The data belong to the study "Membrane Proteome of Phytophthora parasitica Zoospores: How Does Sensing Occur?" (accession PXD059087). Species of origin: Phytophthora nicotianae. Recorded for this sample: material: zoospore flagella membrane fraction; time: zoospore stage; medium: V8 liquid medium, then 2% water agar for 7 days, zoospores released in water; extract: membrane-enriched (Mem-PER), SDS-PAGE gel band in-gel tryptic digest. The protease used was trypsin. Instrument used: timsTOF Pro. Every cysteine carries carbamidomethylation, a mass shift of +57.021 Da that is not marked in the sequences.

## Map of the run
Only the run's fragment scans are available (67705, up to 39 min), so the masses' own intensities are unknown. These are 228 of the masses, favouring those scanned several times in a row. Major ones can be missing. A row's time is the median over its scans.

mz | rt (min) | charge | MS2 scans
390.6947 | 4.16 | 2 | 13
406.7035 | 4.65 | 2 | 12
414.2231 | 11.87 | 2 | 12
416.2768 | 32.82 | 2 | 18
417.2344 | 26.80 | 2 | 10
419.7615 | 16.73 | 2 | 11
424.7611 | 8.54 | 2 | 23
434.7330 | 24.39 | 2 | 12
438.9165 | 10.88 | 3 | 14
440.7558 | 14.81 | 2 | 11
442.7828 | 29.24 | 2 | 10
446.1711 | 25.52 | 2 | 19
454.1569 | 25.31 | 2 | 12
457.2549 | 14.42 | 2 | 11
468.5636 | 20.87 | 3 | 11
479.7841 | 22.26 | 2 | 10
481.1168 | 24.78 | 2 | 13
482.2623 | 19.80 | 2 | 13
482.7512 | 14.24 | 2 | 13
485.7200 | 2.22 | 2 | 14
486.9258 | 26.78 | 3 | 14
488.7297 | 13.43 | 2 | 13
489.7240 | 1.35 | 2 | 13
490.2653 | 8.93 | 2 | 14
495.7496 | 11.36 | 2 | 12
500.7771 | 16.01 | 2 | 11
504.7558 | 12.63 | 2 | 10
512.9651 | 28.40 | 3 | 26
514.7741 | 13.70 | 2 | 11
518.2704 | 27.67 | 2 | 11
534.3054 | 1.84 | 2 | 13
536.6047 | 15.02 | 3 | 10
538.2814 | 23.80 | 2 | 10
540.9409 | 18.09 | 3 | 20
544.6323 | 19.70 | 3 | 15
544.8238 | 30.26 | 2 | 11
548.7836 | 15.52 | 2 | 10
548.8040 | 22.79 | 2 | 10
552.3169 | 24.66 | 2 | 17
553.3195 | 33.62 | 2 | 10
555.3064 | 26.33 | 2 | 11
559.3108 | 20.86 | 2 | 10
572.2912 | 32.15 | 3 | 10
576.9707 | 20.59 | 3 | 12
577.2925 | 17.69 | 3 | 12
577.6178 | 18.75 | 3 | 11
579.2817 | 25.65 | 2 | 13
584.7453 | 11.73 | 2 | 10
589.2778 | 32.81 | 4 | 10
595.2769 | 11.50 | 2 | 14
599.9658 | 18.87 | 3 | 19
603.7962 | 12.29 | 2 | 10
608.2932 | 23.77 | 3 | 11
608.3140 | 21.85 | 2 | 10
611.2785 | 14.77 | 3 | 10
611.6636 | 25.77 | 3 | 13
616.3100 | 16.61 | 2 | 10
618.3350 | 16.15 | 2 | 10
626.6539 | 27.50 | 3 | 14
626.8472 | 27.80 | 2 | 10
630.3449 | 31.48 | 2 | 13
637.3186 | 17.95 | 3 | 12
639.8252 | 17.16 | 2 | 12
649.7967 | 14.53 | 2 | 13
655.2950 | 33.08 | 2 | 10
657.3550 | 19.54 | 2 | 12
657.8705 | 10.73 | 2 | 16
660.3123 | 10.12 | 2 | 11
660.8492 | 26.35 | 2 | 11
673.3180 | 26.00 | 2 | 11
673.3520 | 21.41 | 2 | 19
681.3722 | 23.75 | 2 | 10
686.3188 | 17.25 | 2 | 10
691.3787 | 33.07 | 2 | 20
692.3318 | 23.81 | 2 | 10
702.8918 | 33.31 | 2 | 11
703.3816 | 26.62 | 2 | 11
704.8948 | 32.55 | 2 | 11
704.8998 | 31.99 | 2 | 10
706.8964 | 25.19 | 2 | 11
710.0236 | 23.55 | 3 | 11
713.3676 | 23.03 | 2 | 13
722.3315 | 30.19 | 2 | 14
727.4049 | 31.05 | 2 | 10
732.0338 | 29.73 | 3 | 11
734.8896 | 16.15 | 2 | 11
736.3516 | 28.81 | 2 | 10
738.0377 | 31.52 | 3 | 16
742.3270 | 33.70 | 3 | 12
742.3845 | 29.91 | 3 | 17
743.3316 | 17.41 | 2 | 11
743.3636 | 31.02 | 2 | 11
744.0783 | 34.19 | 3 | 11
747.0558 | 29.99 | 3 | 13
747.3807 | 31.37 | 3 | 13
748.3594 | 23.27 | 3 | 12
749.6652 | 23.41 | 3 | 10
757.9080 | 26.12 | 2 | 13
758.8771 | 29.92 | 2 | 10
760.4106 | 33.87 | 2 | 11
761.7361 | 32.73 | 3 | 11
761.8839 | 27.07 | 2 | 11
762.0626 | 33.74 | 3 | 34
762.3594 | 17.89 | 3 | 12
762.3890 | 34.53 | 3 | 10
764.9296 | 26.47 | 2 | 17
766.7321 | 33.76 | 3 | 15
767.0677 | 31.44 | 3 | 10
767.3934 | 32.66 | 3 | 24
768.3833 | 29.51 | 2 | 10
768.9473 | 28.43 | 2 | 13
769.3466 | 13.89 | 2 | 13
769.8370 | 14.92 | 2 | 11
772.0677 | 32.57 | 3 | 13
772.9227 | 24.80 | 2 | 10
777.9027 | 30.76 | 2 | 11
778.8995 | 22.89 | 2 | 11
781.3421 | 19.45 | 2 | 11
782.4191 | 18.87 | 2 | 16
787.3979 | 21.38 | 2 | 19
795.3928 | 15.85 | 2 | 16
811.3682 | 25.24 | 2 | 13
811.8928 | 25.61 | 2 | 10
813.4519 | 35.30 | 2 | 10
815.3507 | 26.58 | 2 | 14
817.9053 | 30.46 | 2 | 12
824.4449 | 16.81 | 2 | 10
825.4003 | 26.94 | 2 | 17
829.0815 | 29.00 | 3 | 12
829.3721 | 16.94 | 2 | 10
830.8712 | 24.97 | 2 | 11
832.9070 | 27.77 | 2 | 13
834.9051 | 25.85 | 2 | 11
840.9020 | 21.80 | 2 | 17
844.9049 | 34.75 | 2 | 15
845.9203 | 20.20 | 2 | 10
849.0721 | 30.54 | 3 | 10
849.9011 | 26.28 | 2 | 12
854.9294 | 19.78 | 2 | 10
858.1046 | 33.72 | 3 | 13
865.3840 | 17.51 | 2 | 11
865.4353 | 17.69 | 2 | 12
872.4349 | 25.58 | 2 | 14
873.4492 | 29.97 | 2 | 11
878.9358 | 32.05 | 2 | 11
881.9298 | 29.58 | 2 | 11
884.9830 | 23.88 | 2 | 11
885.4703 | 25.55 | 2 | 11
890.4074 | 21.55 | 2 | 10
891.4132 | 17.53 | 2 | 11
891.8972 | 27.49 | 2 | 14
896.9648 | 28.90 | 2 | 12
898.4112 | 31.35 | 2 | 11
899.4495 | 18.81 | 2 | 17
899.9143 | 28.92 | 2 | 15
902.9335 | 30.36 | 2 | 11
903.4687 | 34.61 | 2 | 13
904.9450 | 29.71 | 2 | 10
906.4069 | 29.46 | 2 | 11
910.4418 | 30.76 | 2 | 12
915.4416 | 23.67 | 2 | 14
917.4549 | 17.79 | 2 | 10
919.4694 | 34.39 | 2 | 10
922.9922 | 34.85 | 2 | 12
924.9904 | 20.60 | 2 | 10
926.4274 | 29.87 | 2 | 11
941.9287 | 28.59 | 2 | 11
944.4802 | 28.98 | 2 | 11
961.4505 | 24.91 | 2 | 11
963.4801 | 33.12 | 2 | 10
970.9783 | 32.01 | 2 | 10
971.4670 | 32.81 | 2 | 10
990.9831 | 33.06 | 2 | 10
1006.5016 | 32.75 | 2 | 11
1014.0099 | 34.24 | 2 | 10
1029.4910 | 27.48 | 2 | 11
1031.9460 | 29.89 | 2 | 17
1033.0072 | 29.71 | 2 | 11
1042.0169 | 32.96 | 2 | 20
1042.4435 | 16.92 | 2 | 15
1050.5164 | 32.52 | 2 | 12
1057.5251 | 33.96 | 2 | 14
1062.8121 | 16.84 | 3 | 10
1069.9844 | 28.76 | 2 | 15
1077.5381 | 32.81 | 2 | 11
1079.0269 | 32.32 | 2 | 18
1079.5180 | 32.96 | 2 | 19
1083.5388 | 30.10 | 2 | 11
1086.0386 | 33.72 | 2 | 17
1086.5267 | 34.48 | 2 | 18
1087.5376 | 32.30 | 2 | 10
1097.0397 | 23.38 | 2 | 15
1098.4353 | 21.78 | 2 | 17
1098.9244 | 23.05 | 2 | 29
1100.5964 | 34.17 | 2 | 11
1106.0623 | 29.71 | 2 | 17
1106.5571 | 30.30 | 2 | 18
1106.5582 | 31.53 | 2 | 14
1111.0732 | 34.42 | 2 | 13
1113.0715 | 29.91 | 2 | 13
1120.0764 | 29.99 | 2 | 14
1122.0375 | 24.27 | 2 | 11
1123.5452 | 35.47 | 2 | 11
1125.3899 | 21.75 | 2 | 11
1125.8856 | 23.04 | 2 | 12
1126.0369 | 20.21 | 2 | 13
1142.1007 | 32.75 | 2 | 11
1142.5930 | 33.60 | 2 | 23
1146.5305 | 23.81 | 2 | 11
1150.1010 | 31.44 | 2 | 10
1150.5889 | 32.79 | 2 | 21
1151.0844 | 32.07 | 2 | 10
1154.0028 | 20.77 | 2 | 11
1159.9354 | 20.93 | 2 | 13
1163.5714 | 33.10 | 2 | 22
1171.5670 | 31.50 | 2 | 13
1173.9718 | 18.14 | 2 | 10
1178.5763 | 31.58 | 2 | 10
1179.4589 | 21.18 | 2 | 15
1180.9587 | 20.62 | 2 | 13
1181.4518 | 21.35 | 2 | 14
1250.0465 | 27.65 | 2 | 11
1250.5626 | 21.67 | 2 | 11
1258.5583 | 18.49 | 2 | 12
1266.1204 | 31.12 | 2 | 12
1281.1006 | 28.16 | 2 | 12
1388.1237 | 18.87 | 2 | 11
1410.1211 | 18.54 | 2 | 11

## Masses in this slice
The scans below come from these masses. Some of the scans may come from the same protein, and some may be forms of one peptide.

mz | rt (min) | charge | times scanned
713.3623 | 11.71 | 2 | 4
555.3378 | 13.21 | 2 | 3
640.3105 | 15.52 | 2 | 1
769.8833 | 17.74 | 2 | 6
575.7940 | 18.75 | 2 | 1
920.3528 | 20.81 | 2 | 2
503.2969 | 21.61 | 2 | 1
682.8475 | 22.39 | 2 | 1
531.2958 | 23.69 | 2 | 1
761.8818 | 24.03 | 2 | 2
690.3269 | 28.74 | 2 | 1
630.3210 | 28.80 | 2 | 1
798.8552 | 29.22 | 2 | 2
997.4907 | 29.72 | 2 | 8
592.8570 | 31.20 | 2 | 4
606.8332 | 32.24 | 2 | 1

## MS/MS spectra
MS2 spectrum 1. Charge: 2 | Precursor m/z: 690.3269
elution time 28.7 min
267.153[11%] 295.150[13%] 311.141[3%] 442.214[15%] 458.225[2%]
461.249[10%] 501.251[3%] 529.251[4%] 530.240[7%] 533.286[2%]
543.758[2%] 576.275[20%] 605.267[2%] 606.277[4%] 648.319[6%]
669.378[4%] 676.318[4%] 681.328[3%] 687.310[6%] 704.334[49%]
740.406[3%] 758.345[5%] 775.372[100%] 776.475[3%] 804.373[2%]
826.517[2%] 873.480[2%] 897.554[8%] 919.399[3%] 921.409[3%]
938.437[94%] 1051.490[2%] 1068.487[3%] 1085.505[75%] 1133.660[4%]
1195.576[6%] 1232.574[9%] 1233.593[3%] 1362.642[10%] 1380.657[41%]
Marked peaks: y4 = 461.25; y5 = 576.28; y6 = 704.33; y7 = 775.37; y8 = 938.44; y9 = 1085.51; y10 = 1232.57; b3 = 442.21; b5 = 676.32; b6 = 804.37; b7 = 919.40; y6-17 = 687.31; y7-17 = 758.35; y8-17 = 921.41; y9-17 = 1068.49; a2 = 267.15; a5 = 648.32; int. FY = 311.14
Sequence: FFFYAQDTQGR, 99%

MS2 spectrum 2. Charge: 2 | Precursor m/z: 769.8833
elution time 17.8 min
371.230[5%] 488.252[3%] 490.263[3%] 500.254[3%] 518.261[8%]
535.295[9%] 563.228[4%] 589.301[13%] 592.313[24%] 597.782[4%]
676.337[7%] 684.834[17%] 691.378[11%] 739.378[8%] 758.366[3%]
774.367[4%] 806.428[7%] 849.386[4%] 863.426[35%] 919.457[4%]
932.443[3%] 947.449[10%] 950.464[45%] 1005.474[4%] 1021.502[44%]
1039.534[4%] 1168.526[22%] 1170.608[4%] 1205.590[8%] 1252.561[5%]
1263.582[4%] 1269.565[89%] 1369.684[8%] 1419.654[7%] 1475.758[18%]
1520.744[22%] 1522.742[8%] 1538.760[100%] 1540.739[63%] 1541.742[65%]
Marked peaks: y4 = 535.30; y5 = 592.31; y6 = 691.38; y8 = 863.43; y9 = 950.46; y10 = 1021.50; y11 = 1168.53; y12 = 1269.57; y13^2 = 684.83; b4 = 371.23; b5 = 518.26; b6 = 589.30; b7 = 676.34; b10 = 947.45; y9-18 = 932.44; y12-64 = 1205.59; y12-17 = 1252.56; b5-18 = 500.25; a10 = 919.46; p = 1538.76
Sequence: GIVTM(ox)ASGDVGPQYK, 99%

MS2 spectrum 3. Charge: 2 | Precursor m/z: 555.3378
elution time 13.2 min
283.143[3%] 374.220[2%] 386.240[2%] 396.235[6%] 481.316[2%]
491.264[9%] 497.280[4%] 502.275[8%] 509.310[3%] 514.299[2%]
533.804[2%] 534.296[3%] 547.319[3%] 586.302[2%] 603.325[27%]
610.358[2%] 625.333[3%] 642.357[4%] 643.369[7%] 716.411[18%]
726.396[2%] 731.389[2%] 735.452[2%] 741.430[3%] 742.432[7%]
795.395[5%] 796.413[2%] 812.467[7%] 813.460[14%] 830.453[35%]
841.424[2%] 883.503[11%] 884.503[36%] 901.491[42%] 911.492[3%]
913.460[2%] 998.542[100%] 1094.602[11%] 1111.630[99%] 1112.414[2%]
Marked peaks: y4 = 386.24; y5 = 514.30; y6 = 642.36; y7 = 741.43; y8 = 812.47; y9 = 883.50; y5-17 = 497.28; y6-17 = 625.33
Sequence: IIAAVQQPAAK, 90%
Likely co-fragmented peptide: LPANLTQAQR, charge 2, m/z 556.32; its peaks: y4 = 502.28; b5 = 509.31; y5 = 603.33; b6 = 610.36; y6 = 716.41; y7 = 830.45; y8 = 901.49; y9 = 998.54

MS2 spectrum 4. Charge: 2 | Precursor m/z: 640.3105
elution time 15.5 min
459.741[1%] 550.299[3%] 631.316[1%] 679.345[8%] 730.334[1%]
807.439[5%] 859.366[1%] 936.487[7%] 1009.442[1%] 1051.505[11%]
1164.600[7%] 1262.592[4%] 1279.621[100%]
Marked peaks: y4 = 550.30; y5 = 679.35; y6 = 807.44; y7 = 936.49; y8 = 1051.51; y9 = 1164.60; b6 = 730.33; b7 = 859.37; y7-18^2 = 459.74; p-18^2 = 631.32; p = 1279.62
Sequence: DLDEKEEFVR, 99%

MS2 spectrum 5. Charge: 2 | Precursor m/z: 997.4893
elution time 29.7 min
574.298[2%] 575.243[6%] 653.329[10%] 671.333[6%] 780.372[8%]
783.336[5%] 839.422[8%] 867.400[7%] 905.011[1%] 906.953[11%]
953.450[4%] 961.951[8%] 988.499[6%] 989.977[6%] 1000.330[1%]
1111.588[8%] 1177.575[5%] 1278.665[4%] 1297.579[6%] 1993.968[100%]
Marked peaks: no ion series assigned
Sequence: not identified

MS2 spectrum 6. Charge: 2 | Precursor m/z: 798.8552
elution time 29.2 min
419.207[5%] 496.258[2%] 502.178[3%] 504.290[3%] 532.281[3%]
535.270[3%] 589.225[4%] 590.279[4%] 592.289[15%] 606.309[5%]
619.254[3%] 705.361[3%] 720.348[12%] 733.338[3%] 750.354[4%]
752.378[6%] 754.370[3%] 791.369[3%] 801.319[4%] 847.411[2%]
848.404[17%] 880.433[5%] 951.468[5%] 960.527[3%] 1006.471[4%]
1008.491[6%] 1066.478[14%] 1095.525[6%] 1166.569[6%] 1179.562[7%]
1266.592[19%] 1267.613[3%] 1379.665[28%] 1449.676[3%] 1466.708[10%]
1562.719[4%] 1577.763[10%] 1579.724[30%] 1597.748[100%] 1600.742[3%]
Marked peaks: y6 = 752.38; y7 = 880.43; y8 = 951.47; y9 = 1008.49; y10 = 1095.53; y11 = 1166.57; b5 = 502.18
Sequence: GEDEASGAQFADLMR, 90%

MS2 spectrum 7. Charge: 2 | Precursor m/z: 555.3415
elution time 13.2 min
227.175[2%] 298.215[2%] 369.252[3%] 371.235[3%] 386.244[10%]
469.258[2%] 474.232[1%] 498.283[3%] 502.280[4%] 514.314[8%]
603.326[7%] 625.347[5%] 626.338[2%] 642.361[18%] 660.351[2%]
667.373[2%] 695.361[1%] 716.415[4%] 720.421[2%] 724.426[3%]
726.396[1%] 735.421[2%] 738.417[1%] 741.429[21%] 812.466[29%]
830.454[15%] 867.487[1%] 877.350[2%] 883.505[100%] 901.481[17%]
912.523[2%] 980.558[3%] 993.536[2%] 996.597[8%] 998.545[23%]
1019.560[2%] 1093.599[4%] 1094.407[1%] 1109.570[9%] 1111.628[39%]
Same precursor as scan 3 and at about the same time. The peaks in common include scan 3's y4, y6, y7, y8 and y9.
Marked peaks: y4 = 386.24; y6 = 642.36; y7 = 741.43; y8 = 812.47; y9 = 883.51; y10 = 996.60; b2 = 227.18; b3 = 298.22; b4 = 369.25
Sequence: IIAAVQQPAAK, 99%
Likely co-fragmented peptide: LPANLTQAQR, charge 2, m/z 556.32; its peaks: y4 = 502.28; y5 = 603.33; b7 = 738.42; y7 = 830.45; y9 = 998.55

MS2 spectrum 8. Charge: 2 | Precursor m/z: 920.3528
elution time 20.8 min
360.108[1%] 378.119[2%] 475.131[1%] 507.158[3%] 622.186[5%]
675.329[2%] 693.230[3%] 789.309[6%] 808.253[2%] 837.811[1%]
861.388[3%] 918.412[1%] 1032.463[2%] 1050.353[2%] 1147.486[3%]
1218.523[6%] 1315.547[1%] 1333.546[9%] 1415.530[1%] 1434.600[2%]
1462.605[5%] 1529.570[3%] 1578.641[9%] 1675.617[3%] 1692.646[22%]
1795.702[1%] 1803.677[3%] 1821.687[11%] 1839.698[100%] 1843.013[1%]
Marked peaks: y3 = 378.12; y4 = 507.16; y5 = 622.19; y6 = 693.23; y7 = 808.25; y10 = 1050.35; y13 = 1415.53; y14 = 1529.57; b5 = 675.33; b7 = 861.39; b8 = 918.41; b9 = 1032.46; b10 = 1147.49; b11 = 1218.52; b12 = 1333.55; b13 = 1462.61; b14^2 = 789.31; b15 = 1692.65; y3-18 = 360.11; b12-18 = 1315.55; b15-17 = 1675.62; b15-18^2 = 837.81; a13 = 1434.60; p = 1839.70; int. DEDD = 475.13
Sequence: YFNIHDAGNDADEDDE, 99%

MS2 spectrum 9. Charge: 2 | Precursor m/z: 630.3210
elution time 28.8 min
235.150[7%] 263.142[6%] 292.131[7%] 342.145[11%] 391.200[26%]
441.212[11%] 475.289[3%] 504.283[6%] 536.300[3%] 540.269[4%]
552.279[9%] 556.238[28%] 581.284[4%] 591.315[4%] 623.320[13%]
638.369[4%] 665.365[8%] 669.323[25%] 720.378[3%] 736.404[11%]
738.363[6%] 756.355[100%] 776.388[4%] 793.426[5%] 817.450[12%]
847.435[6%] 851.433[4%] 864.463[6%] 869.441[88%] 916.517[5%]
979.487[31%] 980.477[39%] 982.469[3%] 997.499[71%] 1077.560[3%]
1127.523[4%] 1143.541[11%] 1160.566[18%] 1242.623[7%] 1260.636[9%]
Marked peaks: y3 = 342.15; y4 = 441.21; y5 = 556.24; y6 = 669.32; y7 = 756.36; y8 = 869.44; y9 = 997.50; y10 = 1160.57; b2 = 263.14; b3 = 391.20; b4 = 504.28; b5 = 591.32; y8-18 = 851.43; y9-18 = 979.49; y9-17 = 980.48; y10-17 = 1143.54; int. YQ = 292.13
Sequence: VYQLSLDVHAD, 99%

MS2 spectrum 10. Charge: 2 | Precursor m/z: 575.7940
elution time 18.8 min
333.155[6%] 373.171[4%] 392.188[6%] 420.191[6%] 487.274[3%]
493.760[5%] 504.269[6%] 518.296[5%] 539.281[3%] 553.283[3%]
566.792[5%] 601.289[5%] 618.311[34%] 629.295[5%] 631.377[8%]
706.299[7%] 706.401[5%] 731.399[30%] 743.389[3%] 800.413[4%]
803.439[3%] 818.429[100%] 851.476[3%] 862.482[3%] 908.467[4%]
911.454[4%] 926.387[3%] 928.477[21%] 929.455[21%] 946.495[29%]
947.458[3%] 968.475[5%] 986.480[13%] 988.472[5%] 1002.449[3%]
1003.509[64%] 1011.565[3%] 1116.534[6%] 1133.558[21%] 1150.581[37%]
Marked peaks: y4 = 504.27; y5 = 618.31; y6 = 731.40; y7 = 818.43; y8 = 946.50; y9 = 1003.51; b3 = 333.16; b4 = 420.19; y3-18 = 373.17; y5-17 = 601.29; y7-18 = 800.41; y8-18 = 928.48; y8-17 = 929.46; y9-17 = 986.48; p-18^2 = 566.79; p = 1150.58
Sequence: FGQSINLEDK, 99%

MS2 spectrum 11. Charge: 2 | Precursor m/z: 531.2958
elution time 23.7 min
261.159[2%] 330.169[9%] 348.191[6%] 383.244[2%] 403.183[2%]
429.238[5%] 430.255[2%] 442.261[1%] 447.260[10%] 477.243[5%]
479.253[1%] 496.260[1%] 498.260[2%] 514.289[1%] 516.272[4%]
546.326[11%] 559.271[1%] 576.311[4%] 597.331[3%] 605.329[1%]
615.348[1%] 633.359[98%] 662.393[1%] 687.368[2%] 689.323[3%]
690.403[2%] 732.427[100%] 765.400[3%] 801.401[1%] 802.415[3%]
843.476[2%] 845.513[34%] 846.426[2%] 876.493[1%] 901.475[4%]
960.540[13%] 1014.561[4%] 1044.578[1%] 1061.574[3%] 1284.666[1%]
Marked peaks: y3 = 261.16; y4 = 348.19; y5 = 447.26; y6 = 546.33; y7 = 633.36; y8 = 732.43; y9 = 845.51; y10 = 960.54; b3 = 330.17; b4 = 429.24; b5 = 516.27; y7-18 = 615.35; b5-18 = 498.26; b6-18 = 597.33
Sequence: TDIVSVVSGGK, 99%

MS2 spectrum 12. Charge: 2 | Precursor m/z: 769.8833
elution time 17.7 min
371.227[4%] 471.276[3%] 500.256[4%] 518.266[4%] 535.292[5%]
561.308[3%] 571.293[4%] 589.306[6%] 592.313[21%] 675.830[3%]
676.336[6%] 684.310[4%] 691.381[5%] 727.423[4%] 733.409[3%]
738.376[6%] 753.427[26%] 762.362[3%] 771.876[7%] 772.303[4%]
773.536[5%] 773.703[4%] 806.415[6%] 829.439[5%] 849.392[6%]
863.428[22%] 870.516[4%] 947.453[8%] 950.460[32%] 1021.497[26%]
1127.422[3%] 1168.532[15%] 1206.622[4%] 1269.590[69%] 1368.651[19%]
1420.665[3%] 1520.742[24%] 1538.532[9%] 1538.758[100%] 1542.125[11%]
The same precursor as scan 2 and at about the same time. Recurring here: scan 2's y4, y5, y6, y8, y9, y10, y11 and y12.
Marked peaks: y4 = 535.29; y5 = 592.31; y6 = 691.38; y7 = 806.42; y8 = 863.43; y9 = 950.46; y10 = 1021.50; y11 = 1168.53; y12 = 1269.59; y13 = 1368.65; b4 = 371.23; b5 = 518.27; b6 = 589.31; b7 = 676.34; b10 = 947.45; y13-18^2 = 675.83; b5-18 = 500.26; b6-18 = 571.29; a6 = 561.31; p = 1538.76
Sequence: GIVTM(ox)ASGDVGPQYK, 99%

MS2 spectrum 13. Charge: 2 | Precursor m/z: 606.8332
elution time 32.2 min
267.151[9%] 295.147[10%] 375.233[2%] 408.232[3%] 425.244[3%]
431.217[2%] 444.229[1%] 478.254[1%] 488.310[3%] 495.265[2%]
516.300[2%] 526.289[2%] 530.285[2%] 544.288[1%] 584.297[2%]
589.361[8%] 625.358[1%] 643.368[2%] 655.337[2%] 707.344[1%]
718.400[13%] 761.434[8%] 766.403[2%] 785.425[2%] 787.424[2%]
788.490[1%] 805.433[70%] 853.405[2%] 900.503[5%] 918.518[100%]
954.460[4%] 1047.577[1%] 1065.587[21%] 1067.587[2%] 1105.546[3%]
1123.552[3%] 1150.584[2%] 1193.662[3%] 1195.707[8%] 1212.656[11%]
Marked peaks: y4 = 488.31; y5 = 589.36; y6 = 718.40; y7 = 805.43; y8 = 918.52; y9 = 1065.59; b2 = 295.15; b3 = 408.23; b4 = 495.27; y7-18 = 787.42; y8-18 = 900.50; y9-18 = 1047.58; b6-18 = 707.34; a2 = 267.15; p = 1212.66; int. LSET = 431.22
Sequence: FFLSETLVEK, 99%

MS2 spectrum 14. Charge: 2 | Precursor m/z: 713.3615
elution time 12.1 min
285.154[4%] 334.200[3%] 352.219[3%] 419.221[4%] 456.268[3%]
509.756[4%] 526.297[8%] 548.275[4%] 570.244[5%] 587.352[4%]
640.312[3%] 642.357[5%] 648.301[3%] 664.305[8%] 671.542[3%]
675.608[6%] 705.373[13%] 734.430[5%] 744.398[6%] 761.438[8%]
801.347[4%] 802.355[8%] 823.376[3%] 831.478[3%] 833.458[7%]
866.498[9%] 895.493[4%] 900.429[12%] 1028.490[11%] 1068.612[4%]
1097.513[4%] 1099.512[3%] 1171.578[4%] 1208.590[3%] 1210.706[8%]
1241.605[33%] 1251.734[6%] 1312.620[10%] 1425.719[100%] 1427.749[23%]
Marked peaks: y6 = 664.31; y7 = 801.35; y8 = 900.43; y9 = 1028.49; y10 = 1099.51; y12 = 1241.61; y13 = 1312.62; b6 = 526.30; b9 = 833.46; b12 = 1208.59; b13^2 = 640.31; y13-17^2 = 648.30; p = 1425.72
Sequence: LAAAAQVHAEDMAK, 99%

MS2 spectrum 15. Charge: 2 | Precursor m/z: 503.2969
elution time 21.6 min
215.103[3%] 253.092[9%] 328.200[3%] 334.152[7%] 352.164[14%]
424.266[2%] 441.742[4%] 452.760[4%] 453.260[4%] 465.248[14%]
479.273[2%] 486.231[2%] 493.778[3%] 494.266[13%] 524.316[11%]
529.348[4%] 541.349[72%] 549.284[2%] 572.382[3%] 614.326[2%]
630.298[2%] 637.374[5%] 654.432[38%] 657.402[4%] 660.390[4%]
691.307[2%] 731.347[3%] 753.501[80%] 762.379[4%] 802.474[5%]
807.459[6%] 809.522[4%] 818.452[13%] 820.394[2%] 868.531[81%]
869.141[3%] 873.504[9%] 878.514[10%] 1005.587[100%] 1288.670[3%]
Marked peaks: y5 = 541.35; y6 = 654.43; y7 = 753.50; y8 = 868.53; b2 = 253.09; b3 = 352.16; b4 = 465.25; y3-17 = 328.20; y5-17 = 524.32; b3-18 = 334.15; p = 1005.59; int. DV = 215.10
Sequence: HDVLPVLGR, 99%

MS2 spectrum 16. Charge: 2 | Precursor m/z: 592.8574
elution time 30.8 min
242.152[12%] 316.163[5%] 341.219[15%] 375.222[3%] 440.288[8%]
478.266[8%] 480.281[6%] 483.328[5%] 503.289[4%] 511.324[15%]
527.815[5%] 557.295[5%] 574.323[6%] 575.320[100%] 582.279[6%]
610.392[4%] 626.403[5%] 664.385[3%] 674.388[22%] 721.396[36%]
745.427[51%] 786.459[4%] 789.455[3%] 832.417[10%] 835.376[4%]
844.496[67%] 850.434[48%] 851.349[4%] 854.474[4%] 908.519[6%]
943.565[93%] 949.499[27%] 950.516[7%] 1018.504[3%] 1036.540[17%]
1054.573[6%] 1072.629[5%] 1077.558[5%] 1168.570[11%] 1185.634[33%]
Marked peaks: y4 = 478.27; y5 = 575.32; y6 = 674.39; y7 = 745.43; y8 = 844.50; y9 = 943.57; b2 = 242.15; b3 = 341.22; b4 = 440.29; b5 = 511.32; b6 = 610.39; a5 = 483.33
Sequence: LQVVAVPPFSK, 99%
Likely co-fragmented peptide: FSVEFAQLDK, charge 2, m/z 592.30; its peaks: y3 = 375.22; y5 = 574.32; y7 = 850.43; y8 = 949.50; y9 = 1036.54

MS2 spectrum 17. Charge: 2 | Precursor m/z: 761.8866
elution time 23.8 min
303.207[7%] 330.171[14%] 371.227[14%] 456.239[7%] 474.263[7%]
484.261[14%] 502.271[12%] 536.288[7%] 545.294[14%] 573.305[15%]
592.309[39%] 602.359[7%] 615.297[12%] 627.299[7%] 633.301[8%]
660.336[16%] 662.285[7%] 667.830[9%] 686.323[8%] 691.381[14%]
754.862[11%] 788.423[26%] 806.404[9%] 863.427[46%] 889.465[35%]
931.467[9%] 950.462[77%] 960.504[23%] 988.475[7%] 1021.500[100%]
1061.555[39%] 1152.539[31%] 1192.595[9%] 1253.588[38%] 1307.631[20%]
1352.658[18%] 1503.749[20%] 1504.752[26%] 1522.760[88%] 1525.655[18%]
Relative to scan 2, this peptide measures about 15.99 Da lighter. The peaks in common include scan 2's b4, y5, y6, y8, y9 and y10. Shifted by that mass: that scan's b5 to 502.27, b6 to 573.31, b7 to 660.34, b10 to 931.47, y11 to 1152.54.
Marked peaks: y5 = 592.31; y6 = 691.38; y7 = 806.40; y8 = 863.43; y9 = 950.46; y10 = 1021.50; y11 = 1152.54; y12 = 1253.59; y12^2 = 627.30; y13 = 1352.66; b4 = 371.23; b5 = 502.27; b6 = 573.31; b7 = 660.34; b10 = 931.47; b11 = 988.48; y13-18^2 = 667.83; b5-18 = 484.26; p = 1522.76
Sequence: GIVTMASGDVGPQYK, 99%

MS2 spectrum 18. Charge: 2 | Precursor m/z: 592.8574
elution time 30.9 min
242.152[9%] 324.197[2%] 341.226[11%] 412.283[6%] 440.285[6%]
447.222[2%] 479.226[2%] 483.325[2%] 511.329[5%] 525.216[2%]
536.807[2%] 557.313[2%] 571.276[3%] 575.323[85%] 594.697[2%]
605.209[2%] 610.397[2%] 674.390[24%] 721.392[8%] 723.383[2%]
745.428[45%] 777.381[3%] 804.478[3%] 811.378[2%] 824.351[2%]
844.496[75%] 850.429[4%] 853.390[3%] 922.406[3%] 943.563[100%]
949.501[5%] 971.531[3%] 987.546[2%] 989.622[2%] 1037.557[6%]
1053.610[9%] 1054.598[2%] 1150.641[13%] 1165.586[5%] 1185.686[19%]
The same precursor as scan 16 and at about the same time. Recurring here: that scan's b4, b5, b6, y5, y6, y7, y8 and y9.
Marked peaks: y5 = 575.32; y6 = 674.39; y7 = 745.43; y8 = 844.50; y9 = 943.56; b2 = 242.15; b4 = 440.29; b5 = 511.33; b6 = 610.40; y5-18 = 557.31; y10-18 = 1053.61; y10-17 = 1054.60; b3-17 = 324.20
Sequence: LQVVAVPPFSK, 99%

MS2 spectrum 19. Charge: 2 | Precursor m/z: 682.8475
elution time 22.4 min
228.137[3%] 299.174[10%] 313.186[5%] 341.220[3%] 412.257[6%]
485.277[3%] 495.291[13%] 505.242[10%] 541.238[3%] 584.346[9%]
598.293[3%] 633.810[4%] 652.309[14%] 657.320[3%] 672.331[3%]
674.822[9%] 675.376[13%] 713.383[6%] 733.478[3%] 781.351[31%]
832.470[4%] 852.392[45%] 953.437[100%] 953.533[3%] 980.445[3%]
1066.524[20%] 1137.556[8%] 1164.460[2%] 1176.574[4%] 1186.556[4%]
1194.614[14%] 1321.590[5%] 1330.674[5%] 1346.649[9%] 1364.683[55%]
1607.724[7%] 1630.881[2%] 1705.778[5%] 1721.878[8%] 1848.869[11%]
Marked peaks: no ion series assigned
Sequence: no confident match

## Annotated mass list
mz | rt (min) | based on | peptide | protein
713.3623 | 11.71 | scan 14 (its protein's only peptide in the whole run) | LAAAAQVHAEDMAK | SCP domain-containing protein (W2NQA7) (rests on one peptide)
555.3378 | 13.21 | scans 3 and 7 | IIAAVQQPAAK | AP complex subunit beta (W2NHN8)
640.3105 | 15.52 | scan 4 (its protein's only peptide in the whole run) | DLDEKEEFVR | Intraflagellar transport protein 43 (W2MYR7) (rests on one peptide)
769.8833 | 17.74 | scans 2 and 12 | GIVTM(ox)ASGDVGPQYK | AP complex subunit beta (W2NHN8)
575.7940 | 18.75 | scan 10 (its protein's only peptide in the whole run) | FGQSINLEDK | Uncharacterized protein (W2NVK9) (rests on one peptide)
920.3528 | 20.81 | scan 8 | YFNIHDAGNDADEDDE | Large ribosomal subunit protein eL22 (A0A0W8DTU5)
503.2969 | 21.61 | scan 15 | HDVLPVLGR | AP complex subunit beta (W2NHN8)
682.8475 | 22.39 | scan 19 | unlabelled | -
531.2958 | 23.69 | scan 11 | TDIVSVVSGGK | Transmembrane protein (W2HJY0)
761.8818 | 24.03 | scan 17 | GIVTMASGDVGPQYK | AP complex subunit beta (W2NHN8)
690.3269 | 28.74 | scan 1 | FFFYAQDTQGR | AP complex subunit beta (W2NHN8)
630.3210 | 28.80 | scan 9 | VYQLSLDVHAD | Transmembrane protein (W2HJY0)
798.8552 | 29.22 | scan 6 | GEDEASGAQFADLMR | AP complex subunit beta (W2NHN8)
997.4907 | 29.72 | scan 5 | unlabelled | -
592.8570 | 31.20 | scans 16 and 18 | LQVVAVPPFSK | Large ribosomal subunit protein eL22 (A0A0W8DTU5)
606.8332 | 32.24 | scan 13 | FFLSETLVEK | AP complex subunit beta (W2NHN8)

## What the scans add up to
- Scans 1, 2, 3, 6, 7, 12, 13, 15 and 17: 6 peptides of AP complex subunit beta (L914_07843, W2NHN8). These scans cover residues 491-510, 772-807 and 818-832 of its 837 residues.
- Scans 8, 16 and 18: 2 peptides of Large ribosomal subunit protein eL22 (AM587_10015242, A0A0W8DTU5). These scans cover residues 67-77 and 111-126 of its 126 residues.
- Scans 9 and 11: 2 peptides of Transmembrane protein (AM587_10009945, W2HJY0). These scans cover residues 22-32 and 149-159 of its 159 residues.